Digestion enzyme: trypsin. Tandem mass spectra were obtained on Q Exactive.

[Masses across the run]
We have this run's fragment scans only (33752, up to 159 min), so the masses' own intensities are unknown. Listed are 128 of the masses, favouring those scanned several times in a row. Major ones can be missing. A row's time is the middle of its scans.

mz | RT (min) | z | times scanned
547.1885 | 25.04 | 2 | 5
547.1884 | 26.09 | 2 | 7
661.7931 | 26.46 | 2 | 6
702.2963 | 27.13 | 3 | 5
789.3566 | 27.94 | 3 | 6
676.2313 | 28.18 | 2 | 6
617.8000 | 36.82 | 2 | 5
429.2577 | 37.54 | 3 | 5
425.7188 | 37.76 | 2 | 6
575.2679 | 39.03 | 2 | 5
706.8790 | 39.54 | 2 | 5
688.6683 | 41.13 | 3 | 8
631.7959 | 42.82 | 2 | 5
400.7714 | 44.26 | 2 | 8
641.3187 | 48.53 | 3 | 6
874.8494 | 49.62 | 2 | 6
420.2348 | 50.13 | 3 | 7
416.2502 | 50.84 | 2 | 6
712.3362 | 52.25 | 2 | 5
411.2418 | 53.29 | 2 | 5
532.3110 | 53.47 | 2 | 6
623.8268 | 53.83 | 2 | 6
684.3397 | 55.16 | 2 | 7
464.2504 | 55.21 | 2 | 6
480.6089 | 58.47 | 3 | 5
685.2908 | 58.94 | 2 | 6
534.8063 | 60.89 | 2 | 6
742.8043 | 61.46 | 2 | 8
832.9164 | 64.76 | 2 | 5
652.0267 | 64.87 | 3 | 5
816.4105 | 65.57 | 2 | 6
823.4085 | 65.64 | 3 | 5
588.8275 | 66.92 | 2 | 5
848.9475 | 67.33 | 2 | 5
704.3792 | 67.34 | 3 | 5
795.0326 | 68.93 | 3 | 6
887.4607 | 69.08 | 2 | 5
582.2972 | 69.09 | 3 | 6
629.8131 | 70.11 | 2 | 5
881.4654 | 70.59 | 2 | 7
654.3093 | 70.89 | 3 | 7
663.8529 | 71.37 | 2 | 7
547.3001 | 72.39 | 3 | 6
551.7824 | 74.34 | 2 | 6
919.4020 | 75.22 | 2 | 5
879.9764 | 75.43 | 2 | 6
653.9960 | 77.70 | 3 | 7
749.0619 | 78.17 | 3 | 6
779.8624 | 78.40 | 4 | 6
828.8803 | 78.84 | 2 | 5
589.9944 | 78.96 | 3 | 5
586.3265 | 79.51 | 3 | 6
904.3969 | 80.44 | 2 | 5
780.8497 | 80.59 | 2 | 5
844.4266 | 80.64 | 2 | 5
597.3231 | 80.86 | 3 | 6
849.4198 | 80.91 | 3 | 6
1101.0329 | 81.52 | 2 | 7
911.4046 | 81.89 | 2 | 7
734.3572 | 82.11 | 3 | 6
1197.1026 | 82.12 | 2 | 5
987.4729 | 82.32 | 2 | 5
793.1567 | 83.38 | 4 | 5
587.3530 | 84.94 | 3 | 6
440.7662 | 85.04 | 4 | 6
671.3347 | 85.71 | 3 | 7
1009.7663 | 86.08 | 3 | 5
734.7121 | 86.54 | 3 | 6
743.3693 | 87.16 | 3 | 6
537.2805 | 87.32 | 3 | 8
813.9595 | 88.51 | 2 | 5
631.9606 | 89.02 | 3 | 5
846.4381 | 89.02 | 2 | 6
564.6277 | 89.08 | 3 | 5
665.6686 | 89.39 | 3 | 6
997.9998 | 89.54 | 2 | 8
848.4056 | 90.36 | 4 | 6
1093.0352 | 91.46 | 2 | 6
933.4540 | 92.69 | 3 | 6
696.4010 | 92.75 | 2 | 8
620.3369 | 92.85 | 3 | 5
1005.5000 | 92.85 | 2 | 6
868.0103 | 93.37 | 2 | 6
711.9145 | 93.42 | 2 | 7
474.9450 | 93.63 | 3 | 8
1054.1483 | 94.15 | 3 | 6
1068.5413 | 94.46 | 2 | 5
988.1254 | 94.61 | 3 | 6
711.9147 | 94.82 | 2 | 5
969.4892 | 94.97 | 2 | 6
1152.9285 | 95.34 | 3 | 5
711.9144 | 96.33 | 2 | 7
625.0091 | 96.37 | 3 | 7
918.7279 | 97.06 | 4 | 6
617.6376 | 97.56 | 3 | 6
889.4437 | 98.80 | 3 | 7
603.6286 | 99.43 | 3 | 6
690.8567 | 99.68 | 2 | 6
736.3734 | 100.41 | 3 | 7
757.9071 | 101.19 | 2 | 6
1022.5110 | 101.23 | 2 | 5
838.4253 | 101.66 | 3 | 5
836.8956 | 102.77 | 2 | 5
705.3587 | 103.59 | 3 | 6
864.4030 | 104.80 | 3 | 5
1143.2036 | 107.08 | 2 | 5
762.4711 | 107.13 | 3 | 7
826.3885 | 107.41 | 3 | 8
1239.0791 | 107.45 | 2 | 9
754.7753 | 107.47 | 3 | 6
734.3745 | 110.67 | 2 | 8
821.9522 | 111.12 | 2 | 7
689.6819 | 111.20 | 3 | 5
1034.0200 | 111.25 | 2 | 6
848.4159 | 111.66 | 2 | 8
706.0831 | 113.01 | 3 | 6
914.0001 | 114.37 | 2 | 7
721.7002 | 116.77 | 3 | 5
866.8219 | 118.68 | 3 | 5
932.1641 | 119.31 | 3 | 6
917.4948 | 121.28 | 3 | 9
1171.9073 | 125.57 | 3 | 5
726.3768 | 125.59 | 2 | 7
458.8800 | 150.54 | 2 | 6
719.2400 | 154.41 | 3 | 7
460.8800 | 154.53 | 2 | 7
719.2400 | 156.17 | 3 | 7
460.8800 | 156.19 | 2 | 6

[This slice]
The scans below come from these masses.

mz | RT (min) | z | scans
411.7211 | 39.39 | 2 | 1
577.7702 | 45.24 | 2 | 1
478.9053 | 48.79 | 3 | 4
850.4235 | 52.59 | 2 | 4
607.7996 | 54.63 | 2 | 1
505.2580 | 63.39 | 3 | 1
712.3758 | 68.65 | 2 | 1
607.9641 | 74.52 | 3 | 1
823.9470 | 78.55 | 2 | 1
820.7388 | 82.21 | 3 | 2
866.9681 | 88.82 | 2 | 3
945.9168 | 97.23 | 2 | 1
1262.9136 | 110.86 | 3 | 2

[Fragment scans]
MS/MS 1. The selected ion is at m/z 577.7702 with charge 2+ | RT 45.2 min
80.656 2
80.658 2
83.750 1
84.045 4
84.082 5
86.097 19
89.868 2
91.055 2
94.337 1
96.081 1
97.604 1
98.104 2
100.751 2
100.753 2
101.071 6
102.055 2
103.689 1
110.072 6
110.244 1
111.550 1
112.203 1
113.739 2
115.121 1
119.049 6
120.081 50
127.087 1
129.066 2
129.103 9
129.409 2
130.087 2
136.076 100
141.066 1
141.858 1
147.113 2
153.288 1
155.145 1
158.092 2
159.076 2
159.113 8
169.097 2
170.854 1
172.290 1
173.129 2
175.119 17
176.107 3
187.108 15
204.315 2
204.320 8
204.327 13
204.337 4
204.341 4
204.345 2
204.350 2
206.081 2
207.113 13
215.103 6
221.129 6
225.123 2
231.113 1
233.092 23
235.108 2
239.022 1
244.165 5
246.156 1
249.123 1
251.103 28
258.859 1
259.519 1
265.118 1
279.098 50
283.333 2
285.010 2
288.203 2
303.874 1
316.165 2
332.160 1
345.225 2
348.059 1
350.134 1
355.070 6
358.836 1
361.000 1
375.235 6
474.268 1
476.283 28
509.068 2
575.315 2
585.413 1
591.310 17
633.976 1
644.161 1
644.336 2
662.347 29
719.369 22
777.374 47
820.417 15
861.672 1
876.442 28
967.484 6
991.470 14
ID: YDVDADTSIR
Estimated confidence: firm
Labelled peaks: 175.12 (y1); 288.20 (y2); 375.24 (y3); 476.28 (y4); 591.31 (y5); 662.35 (y6); 777.37 (y7); 876.44 (y8); 991.47 (y9); 279.10 (b2); 158.09 (y1-NH3); 644.34 (y6-H2O); 251.10 (a2); 215.10 (int. DV); 86.10 (immonium L/I); 136.08 (immonium Y)
Probably co-isolated: VSFTGSTEVAR, charge 2, m/z 577.30; its peaks: 187.11 (b2); 246.16 (y2); 345.23 (y3); 474.27 (y4); 575.32 (y5); 719.37 (y7); 820.42 (y8); 967.48 (y9)

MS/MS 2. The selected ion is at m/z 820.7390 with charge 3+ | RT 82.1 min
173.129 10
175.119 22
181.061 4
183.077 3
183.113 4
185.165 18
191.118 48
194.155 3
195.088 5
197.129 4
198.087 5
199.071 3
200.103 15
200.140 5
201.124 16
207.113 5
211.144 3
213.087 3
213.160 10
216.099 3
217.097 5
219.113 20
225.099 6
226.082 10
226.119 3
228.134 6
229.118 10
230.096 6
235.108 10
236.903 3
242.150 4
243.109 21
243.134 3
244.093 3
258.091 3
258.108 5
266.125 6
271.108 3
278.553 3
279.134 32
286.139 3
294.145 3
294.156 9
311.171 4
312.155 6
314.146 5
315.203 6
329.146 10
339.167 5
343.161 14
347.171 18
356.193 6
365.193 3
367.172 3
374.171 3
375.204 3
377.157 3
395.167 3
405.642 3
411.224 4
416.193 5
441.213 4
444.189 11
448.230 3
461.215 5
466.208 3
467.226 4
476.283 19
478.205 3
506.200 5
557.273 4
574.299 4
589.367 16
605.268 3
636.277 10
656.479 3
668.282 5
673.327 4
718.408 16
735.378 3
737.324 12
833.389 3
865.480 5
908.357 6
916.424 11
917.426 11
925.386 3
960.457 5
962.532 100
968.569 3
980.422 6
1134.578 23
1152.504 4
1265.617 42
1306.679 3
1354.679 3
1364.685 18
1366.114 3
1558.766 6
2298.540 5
ID: FAQNIQEAGHVMGDPFEISTLR
Estimated confidence: firm
Labelled peaks: 175.12 (y1); 476.28 (y4); 589.37 (y5); 718.41 (y6); 865.48 (y7); 962.53 (y8); 1134.58 (y10); 1265.62 (y11); 1364.69 (y12); 1558.77 (y14); 219.11 (b2); 347.17 (b3); 461.22 (b4); 574.30 (b5); 444.19 (b4-NH3); 557.27 (b5-NH3); 191.12 (a2); 173.13 (int. IS-CO); 183.11 (int. IS-H2O); 195.09 (int. GH); 200.10 (int. AQ); 200.14 (int. NI-CO); 201.12 (int. IS); 213.09 (int. DP); 228.13 (int. NI); 242.15 (int. IQ); 243.11 (int. QN); 243.13 (int. EI); 258.11 (int. QE); 266.13 (int. AGH); 294.16 (int. GHV); 314.15 (int. AQN); 329.15 (int. QEA); 356.19 (int. QNI); 365.19 (int. AGHV); 374.17 (int. PFE); 395.17 (int. EAGH)

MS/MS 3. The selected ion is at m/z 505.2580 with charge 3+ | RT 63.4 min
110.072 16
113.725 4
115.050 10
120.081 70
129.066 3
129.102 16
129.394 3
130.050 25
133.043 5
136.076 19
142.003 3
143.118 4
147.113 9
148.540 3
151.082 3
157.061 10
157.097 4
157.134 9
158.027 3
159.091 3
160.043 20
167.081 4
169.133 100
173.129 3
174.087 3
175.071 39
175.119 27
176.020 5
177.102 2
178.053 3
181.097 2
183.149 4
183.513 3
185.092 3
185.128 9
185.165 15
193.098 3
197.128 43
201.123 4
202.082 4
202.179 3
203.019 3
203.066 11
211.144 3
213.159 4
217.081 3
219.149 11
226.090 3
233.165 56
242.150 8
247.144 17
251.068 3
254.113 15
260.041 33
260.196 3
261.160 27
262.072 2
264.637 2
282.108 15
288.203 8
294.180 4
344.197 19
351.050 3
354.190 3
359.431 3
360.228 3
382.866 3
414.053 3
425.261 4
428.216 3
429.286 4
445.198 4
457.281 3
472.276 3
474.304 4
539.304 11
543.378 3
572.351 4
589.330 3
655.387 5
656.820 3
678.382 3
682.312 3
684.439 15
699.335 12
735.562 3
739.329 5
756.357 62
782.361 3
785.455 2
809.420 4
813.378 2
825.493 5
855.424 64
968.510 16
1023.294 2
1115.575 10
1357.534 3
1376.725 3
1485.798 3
ID: DSPVFIVGC[Carbamidomethyl]NHLR
Estimated confidence: firm
Labelled peaks: 175.12 (y1); 288.20 (y2); 425.26 (y3); 539.30 (y4); 699.34 (y5); 756.36 (y6); 855.42 (y7); 428.22 (y7^2); 968.51 (y8); 1115.58 (y9); 203.07 (b2); 682.31 (y5-NH3); 739.33 (y6-NH3); 282.11 (b3-H2O); 175.07 (a2); 344.20 (int. PVF); 360.23 (int. VFI); 457.28 (int. PVFI); 110.07 (immonium H); 120.08 (immonium F); 133.04 (immonium C(cam))

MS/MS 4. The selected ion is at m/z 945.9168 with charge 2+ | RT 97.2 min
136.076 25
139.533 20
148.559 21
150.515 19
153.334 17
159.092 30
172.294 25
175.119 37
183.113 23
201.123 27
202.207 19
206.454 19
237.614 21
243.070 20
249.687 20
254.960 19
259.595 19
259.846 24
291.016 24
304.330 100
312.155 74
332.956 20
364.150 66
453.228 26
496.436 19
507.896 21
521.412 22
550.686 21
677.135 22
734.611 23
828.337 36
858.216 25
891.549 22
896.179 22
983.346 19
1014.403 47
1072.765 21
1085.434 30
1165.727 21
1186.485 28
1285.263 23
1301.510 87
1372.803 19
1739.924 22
ID: no reliable match

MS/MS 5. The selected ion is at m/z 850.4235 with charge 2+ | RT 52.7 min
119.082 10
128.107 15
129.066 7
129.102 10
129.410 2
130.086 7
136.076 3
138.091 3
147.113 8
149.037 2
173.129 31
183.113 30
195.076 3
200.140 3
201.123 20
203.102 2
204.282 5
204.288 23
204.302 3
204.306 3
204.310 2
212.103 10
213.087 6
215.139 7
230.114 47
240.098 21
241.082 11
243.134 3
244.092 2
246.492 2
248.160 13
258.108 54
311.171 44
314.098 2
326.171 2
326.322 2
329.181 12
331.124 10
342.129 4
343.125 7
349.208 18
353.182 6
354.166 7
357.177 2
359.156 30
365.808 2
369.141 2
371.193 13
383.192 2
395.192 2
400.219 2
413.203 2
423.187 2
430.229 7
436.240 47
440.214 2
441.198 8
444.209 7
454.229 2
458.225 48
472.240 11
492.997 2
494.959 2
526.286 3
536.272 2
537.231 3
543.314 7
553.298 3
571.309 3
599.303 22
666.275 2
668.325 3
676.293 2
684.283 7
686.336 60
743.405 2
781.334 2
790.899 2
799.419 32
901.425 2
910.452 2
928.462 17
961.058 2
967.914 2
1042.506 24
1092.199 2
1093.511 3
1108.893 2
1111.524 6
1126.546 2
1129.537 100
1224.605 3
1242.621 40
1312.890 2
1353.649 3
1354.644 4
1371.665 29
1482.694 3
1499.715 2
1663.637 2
ID: VTQEISNQ[Deamidated]ISYSTTK
Estimated confidence: good
Labelled peaks: 147.11 (y1); 248.16 (y2); 349.21 (y3); 436.24 (y4); 599.30 (y5); 686.34 (y6); 799.42 (y7); 928.46 (y8); 1042.51 (y9); 1129.54 (y10); 1242.62 (y11); 1371.67 (y12); 1499.72 (y13); 201.12 (b2); 329.18 (b3); 458.23 (b4); 571.31 (b5); 901.43 (b8); 129.10 (y1-H2O); 130.09 (y1-NH3); 668.33 (y6-H2O); 910.45 (y8-H2O); 1111.52 (y10-H2O); 1224.61 (y11-H2O); 1353.65 (y12-H2O); 1354.64 (y12-NH3); 1482.69 (y13-NH3); 183.11 (b2-H2O); 311.17 (b3-H2O); 440.21 (b4-H2O); 441.20 (b4-NH3); 553.30 (b5-H2O); 173.13 (a2); 430.23 (a4); 543.31 (a5); 203.10 (int. TT); 212.10 (int. TQ-H2O); 215.14 (int. EI-CO); 230.11 (int. TQ); 240.10 (int. QE-H2O); 243.13 (int. EI); 244.09 (int. NQ[Deamidated]); 258.11 (int. QE); 331.12 (int. SNQ[Deamidated]); 353.18 (int. QEI-H2O); 357.18 (int. NQ[Deamidated]I); 359.16 (int. TQE); 371.19 (int. QEI); 444.21 (int. EISN); 472.24 (int. TQEI); 136.08 (immonium Y)

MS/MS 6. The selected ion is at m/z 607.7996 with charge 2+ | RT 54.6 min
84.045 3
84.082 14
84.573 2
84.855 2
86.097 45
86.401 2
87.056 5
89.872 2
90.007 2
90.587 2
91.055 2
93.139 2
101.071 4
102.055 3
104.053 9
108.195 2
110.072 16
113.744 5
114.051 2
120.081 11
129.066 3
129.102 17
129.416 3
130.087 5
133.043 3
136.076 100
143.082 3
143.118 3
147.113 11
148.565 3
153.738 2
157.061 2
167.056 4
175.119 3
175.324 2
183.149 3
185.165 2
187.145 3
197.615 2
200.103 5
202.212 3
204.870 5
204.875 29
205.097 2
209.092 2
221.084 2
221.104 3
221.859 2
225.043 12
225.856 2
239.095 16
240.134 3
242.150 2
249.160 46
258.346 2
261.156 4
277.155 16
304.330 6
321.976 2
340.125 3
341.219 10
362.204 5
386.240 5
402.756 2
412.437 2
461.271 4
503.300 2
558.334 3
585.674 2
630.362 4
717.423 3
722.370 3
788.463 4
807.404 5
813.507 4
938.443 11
ID: YLMSC[Carbamidomethyl]VVTNK
Estimated confidence: firm
Labelled peaks: 147.11 (y1); 261.16 (y2); 362.20 (y3); 461.27 (y4); 807.40 (y7); 938.44 (y8); 277.16 (b2); 129.10 (y1-H2O); 130.09 (y1-NH3); 249.16 (a2); 84.08 (immonium K-NH3); 86.10 (immonium L/I); 87.06 (immonium N); 104.05 (immonium M); 133.04 (immonium C(cam)); 136.08 (immonium Y)

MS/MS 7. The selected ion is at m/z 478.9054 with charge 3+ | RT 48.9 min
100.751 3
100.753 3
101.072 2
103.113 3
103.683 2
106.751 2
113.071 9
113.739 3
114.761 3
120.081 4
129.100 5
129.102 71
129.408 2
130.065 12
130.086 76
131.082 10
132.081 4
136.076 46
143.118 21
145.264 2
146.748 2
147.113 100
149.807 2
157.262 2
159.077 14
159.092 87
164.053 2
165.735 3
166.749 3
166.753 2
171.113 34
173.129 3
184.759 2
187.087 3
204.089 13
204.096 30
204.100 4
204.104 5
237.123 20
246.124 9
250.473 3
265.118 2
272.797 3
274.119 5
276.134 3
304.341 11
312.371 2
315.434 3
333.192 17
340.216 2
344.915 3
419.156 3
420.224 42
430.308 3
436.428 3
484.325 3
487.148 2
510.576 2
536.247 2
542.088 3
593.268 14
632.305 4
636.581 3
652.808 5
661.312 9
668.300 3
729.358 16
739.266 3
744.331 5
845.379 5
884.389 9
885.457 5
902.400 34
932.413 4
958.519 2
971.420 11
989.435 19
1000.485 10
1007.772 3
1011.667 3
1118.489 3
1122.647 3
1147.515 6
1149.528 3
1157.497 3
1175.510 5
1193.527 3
ID: IGTYDRPPDSWK
Estimated confidence: firm
Labelled peaks: 147.11 (y1); 333.19 (y2); 420.22 (y3); 632.31 (y5); 729.36 (y6); 885.46 (y7); 1000.49 (y8); 661.31 (y11^2); 171.11 (b2); 129.10 (y1-H2O); 130.09 (y1-NH3); 143.12 (a2); 131.08 (int. GT-CO); 159.08 (int. GT); 237.12 (int. TY-CO); 246.12 (int. SW-CO); 265.12 (int. TY); 274.12 (int. SW); 536.25 (int. TYDR); 136.08 (immonium Y); 159.09 (immonium W)

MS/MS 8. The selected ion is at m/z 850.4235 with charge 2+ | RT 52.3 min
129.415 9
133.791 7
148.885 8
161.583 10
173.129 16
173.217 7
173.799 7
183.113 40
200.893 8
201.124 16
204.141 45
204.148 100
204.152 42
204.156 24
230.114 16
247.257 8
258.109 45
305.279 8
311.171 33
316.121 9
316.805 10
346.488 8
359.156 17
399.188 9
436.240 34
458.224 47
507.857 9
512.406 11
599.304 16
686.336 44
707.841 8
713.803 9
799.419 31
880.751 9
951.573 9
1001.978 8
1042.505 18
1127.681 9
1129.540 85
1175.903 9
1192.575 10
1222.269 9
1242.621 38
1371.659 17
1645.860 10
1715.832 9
Same precursor as scan 5 and at about the same time. A modification may sit on another residue here, which would move the fragments between the two sites. The peaks in common include scan 5's y4, y5, y6, y7, y9, y10, y11 and y12.
ID: VTQEISN[Deamidated]QISYSTTK
Estimated confidence: tentative
Alternatives: VTQEISNQ[Deamidated]ISYSTTK (speculative)
Same sequence; the site is what is uncertain.
Labelled peaks under the best match: 436.24 (y4); 599.30 (y5); 686.34 (y6); 799.42 (y7); 1042.51 (y9); 1129.54 (y10); 1242.62 (y11); 1371.66 (y12); 201.12 (b2); 458.22 (b4); 183.11 (b2-H2O); 311.17 (b3-H2O); 173.13 (a2); 230.11 (int. TQ); 258.11 (int. QE); 359.16 (int. TQE)

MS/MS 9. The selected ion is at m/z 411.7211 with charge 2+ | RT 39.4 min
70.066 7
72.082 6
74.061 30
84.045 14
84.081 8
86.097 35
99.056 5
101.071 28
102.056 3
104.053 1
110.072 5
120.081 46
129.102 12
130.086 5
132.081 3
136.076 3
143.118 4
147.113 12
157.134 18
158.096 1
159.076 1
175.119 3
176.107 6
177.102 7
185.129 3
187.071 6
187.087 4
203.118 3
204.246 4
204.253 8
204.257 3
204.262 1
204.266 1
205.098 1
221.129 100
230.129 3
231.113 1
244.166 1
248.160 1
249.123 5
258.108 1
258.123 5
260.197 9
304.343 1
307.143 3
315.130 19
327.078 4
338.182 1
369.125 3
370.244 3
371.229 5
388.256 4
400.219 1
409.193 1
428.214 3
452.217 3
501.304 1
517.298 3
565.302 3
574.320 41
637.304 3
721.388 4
ID: TFGEQLK
Estimated confidence: firm
Labelled peaks: 147.11 (y1); 260.20 (y2); 388.26 (y3); 517.30 (y4); 574.32 (y5); 721.39 (y6); 249.12 (b2); 129.10 (y1-H2O); 130.09 (y1-NH3); 370.24 (y3-H2O); 371.23 (y3-NH3); 231.11 (b2-H2O); 74.06 (a1); 221.13 (a2); 159.08 (int. GE-CO); 177.10 (int. FG-CO); 187.07 (int. GE); 205.10 (int. FG); 258.11 (int. EQ); 315.13 (int. GEQ); 428.21 (int. GEQL); 84.05 (immonium E-H2O); 84.08 (immonium K-NH3); 86.10 (immonium L/I); 101.07 (immonium Q); 102.06 (immonium E); 120.08 (immonium F)

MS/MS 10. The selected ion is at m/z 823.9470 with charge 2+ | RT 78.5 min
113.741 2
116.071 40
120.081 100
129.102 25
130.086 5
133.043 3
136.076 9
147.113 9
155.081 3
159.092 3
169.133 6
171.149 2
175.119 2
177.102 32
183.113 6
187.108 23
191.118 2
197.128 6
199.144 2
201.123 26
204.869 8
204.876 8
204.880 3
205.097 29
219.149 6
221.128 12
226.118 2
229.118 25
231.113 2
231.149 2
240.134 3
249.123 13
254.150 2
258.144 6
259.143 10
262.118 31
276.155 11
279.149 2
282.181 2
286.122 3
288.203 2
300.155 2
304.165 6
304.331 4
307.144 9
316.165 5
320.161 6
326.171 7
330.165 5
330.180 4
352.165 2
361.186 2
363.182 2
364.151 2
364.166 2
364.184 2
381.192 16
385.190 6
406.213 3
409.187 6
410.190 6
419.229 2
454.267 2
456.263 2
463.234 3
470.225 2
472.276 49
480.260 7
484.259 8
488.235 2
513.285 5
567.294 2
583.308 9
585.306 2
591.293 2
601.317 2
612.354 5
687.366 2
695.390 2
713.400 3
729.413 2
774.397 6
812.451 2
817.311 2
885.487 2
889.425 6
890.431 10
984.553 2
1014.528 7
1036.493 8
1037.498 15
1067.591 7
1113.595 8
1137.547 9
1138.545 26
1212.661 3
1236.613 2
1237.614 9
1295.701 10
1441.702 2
ID: VETGTLKPGMVVTFAP
Estimated confidence: firm
Labelled peaks: 116.07 (y1); 187.11 (y2); 229.12 (b2); 330.17 (b3); 488.24 (b5); 601.32 (b6); 729.41 (b7); 1014.53 (b10); 1113.60 (b11); 1212.66 (b12); 316.17 (y3-H2O); 470.23 (b5-H2O); 583.31 (b6-H2O); 1295.70 (b13-H2O); 201.12 (a2); 286.12 (int. PGM); 320.16 (int. TFA); 385.19 (int. PGMV); 419.23 (int. VTFA); 484.26 (int. PGMVV); 585.31 (int. PGMVVT); 120.08 (immonium F)

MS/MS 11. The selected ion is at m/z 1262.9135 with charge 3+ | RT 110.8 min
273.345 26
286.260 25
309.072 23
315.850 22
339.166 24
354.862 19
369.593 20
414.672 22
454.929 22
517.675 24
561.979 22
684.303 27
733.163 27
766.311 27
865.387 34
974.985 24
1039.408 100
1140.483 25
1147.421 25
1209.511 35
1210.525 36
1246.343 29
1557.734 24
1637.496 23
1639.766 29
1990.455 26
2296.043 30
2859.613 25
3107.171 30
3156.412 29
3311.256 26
ID: M[Oxidation]DVPPGAPC[Carbamidomethyl]PTAPEQPNC[Carbamidomethyl]LVALFVAVGTDYHC[Carbamidomethyl]MR
Estimated confidence: tentative
Labelled peaks: 766.31 (y5); 1039.41 (y8); 1209.51 (y10); 1639.77 (y14); 684.30 (b7); 1210.53 (b12); 3156.41 (y28-H2O)

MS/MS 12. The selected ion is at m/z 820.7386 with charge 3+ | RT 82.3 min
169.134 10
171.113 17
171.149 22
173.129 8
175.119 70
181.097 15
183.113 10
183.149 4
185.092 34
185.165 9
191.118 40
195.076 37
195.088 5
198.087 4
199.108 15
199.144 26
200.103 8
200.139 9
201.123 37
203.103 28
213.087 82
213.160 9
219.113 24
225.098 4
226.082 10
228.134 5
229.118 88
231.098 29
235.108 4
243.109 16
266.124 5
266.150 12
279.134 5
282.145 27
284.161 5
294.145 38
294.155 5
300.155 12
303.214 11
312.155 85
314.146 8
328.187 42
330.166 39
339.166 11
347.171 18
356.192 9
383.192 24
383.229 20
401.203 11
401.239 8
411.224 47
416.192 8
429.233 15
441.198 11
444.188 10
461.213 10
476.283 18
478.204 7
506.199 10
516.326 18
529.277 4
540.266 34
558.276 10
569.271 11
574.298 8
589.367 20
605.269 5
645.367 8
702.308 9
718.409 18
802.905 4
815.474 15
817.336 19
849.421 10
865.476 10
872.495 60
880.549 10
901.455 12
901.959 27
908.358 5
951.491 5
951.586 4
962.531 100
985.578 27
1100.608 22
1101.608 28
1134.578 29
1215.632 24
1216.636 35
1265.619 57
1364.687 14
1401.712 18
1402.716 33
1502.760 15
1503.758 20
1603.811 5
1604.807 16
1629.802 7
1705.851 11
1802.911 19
The same precursor as scan 2 and at about the same time. Recurring here: scan 2's y4, y5, y6, y7, y8, y10, y11 and y12.
ID: FAQNIQEAGHVMGDPFEISTLR
Estimated confidence: firm
Labelled peaks: 175.12 (y1); 476.28 (y4); 589.37 (y5); 718.41 (y6); 865.48 (y7); 962.53 (y8); 1134.58 (y10); 1265.62 (y11); 1364.69 (y12); 1629.80 (y15); 219.11 (b2); 347.17 (b3); 461.21 (b4); 574.30 (b5); 444.19 (b4-NH3); 191.12 (a2); 266.12 (int. AGH); 294.16 (int. GHV); 314.15 (int. AQN); 356.19 (int. QNI)
Probably co-isolated: ETVVEVPTTTWDDIGGLENVKR, charge 3, m/z 820.09; its peaks: 231.10 (b2); 303.21 (y2); 330.17 (b3); 429.23 (b4); 516.33 (y4); 558.28 (b5); 645.37 (y5); 815.47 (y7); 872.50 (y8); 985.58 (y9); 1100.61 (y10); 1215.63 (y11); 1401.71 (y12); 1502.76 (y13); 1603.81 (y14)

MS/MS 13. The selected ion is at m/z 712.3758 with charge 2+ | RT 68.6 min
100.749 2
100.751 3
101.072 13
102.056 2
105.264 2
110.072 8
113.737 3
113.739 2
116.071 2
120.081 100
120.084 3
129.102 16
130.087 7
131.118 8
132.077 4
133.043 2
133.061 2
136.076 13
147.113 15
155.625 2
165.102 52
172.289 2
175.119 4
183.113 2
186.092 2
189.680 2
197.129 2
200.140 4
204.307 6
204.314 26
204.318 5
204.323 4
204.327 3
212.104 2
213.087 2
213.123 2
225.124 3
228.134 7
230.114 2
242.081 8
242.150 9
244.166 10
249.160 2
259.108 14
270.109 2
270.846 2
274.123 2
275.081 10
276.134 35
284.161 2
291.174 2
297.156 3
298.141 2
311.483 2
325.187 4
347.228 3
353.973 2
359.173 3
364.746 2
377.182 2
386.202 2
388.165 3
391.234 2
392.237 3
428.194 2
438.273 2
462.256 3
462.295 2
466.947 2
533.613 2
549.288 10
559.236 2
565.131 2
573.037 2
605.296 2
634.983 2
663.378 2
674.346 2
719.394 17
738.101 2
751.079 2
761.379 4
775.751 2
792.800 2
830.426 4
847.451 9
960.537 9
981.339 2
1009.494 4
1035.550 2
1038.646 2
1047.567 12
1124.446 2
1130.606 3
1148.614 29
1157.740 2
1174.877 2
ID: FQTSLQGISDSIK
Estimated confidence: firm
Labelled peaks: 147.11 (y1); 347.23 (y3); 462.26 (y4); 549.29 (y5); 719.39 (y7); 847.45 (y8); 960.54 (y9); 1047.57 (y10); 1148.61 (y11); 276.13 (b2); 377.18 (b3); 129.10 (y1-H2O); 130.09 (y1-NH3); 830.43 (y8-NH3); 1130.61 (y11-H2O); 259.11 (b2-NH3); 359.17 (b3-H2O); 212.10 (int. QT-H2O); 230.11 (int. QT); 242.15 (int. LQ); 386.20 (int. SLQG); 101.07 (immonium Q); 120.08 (immonium F)

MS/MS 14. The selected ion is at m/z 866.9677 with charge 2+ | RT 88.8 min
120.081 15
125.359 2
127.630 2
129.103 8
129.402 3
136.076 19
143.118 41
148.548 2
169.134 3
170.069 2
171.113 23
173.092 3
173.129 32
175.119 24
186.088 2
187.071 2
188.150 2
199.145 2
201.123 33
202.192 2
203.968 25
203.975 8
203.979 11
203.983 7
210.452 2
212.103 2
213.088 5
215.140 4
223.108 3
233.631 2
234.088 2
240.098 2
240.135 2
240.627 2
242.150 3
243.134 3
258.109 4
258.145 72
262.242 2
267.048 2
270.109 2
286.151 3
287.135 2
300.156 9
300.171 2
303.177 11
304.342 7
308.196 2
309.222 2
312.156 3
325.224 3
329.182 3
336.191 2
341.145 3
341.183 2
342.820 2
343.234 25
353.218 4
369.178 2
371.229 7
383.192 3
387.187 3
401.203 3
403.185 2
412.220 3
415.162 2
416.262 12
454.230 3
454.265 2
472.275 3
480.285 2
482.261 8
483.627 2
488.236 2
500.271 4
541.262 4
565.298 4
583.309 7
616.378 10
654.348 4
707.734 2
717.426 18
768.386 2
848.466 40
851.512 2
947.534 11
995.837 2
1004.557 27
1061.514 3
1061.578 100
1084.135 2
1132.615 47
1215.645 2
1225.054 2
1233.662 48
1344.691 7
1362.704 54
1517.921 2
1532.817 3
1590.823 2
ID: SLGIETAGGVMTSLIQR
Estimated confidence: firm
Labelled peaks: 175.12 (y1); 303.18 (y2); 416.26 (y3); 616.38 (y5); 717.43 (y6); 848.47 (y7); 947.53 (y8); 1004.56 (y9); 1061.58 (y10); 1132.62 (y11); 1233.66 (y12); 1362.70 (y13); 1532.82 (y15); 201.12 (b2); 258.15 (b3); 371.23 (b4); 500.27 (b5); 286.15 (y2-NH3); 1215.65 (y12-H2O); 1344.69 (y13-H2O); 240.14 (b3-H2O); 353.22 (b4-H2O); 482.26 (b5-H2O); 583.31 (b6-H2O); 654.35 (b7-H2O); 768.39 (b9-H2O); 173.13 (a2); 343.23 (a4); 472.28 (a5); 143.12 (int. LG-CO); 171.11 (int. LG); 173.09 (int. TA); 186.09 (int. AGG); 215.14 (int. IE-CO); 242.15 (int. IQ); 243.13 (int. IE); 287.14 (int. TAGG); 300.16 (int. GIE); 401.20 (int. GIET)

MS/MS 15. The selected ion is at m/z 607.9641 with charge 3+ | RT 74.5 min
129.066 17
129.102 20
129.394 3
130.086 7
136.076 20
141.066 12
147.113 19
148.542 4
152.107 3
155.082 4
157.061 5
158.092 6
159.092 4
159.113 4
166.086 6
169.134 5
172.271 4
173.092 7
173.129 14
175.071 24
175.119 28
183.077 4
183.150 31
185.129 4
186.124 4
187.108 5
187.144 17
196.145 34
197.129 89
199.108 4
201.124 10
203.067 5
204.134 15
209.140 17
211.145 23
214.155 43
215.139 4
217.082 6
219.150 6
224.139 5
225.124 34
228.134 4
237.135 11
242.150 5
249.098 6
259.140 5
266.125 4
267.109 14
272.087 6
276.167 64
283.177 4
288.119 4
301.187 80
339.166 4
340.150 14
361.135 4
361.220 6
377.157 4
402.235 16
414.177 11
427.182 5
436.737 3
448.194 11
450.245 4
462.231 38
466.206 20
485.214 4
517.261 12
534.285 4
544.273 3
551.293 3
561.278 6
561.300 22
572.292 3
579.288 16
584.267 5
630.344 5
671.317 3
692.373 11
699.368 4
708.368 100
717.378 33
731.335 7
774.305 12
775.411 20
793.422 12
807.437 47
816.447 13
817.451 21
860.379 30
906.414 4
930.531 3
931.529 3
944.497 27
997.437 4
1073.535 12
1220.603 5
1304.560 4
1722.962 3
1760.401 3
ID: QLDSSAFEHVFVGETR
Estimated confidence: firm
Labelled peaks: 175.12 (y1); 276.17 (y2); 462.23 (y4); 561.30 (y5); 708.37 (y6); 807.44 (y7); 944.50 (y8); 1073.54 (y9); 1220.60 (y10); 242.15 (b2); 158.09 (y1-NH3); 259.14 (y2-NH3); 544.27 (y5-NH3); 224.14 (b2-H2O); 225.12 (b2-NH3); 339.17 (b3-H2O); 340.15 (b3-NH3); 427.18 (b4-NH3); 584.27 (b6-H2O); 731.34 (b7-H2O); 860.38 (b8-H2O); 997.44 (b9-H2O); 214.16 (a2); 288.12 (int. GET); 361.14 (int. DSSA); 414.18 (int. FEH); 485.21 (int. AFEH)
Probably co-isolated: EAGHAILTPLVSLDTPGK, charge 3, m/z 607.00; its peaks: 147.11 (y1); 204.13 (y2); 301.19 (y3); 402.24 (y4); 466.21 (b5); 517.26 (y5); 579.29 (b6); 630.34 (y6); 692.37 (b7); 717.38 (y7); 793.42 (b8); 816.45 (y8)

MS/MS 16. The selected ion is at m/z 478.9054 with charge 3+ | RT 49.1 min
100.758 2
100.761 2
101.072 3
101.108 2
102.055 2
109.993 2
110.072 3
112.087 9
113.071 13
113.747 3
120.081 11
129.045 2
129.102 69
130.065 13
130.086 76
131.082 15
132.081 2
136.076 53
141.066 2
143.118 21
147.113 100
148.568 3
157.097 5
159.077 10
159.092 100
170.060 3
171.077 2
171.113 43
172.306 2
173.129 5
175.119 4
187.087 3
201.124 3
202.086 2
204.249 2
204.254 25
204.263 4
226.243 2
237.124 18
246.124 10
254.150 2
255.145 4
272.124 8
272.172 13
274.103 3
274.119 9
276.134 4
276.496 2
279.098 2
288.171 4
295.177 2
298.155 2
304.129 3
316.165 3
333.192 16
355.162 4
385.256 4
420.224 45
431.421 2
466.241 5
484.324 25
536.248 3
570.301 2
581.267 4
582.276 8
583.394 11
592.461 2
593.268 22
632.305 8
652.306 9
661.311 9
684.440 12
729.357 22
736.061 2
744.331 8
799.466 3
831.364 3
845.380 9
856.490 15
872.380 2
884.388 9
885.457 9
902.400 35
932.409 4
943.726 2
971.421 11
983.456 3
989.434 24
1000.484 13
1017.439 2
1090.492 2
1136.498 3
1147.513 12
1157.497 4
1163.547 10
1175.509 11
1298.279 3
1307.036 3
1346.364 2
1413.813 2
Same precursor as scan 7 and at about the same time. The peaks in common include that scan's y1, y2, y3, y5, y6, y7, y8 and y11^2.
ID: IGTYDRPPDSWK
Estimated confidence: firm
Labelled peaks: 147.11 (y1); 333.19 (y2); 420.22 (y3); 632.31 (y5); 729.36 (y6); 885.46 (y7); 1000.48 (y8); 1163.55 (y9); 582.28 (y9^2); 661.31 (y11^2); 171.11 (b2); 129.10 (y1-H2O); 130.09 (y1-NH3); 316.17 (y2-NH3); 983.46 (y8-NH3); 652.31 (y11-H2O^2); 254.15 (b3-H2O); 143.12 (a2); 131.08 (int. GT-CO); 141.07 (int. GT-H2O); 159.08 (int. GT); 246.12 (int. SW-CO); 274.12 (int. SW); 279.10 (int. YD); 466.24 (int. DRPP); 536.25 (int. TYDR); 101.11 (immonium K); 112.09 (immonium R-NH3); 136.08 (immonium Y); 159.09 (immonium W)

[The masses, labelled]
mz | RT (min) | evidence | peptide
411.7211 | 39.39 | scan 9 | TFGEQLK
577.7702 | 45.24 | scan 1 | YDVDADTSIR
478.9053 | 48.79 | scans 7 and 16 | IGTYDRPPDSWK
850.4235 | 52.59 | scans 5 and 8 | VTQEISNQ[Deamidated]ISYSTTK
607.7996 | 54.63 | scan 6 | YLMSC[Carbamidomethyl]VVTNK
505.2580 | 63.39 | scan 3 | DSPVFIVGC[Carbamidomethyl]NHLR
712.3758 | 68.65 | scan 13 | FQTSLQGISDSIK
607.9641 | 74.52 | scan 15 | QLDSSAFEHVFVGETR
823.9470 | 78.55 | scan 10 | VETGTLKPGMVVTFAP
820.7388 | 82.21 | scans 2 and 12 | FAQNIQEAGHVMGDPFEISTLR
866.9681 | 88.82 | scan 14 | SLGIETAGGVMTSLIQR
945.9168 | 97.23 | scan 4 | no label
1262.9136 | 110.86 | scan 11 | M[Oxidation]DVPPGAPC[Carbamidomethyl]PTAPEQPNC[Carbamidomethyl]LVALFVAVGTDYHC[Carbamidomethyl]MR (uncertain)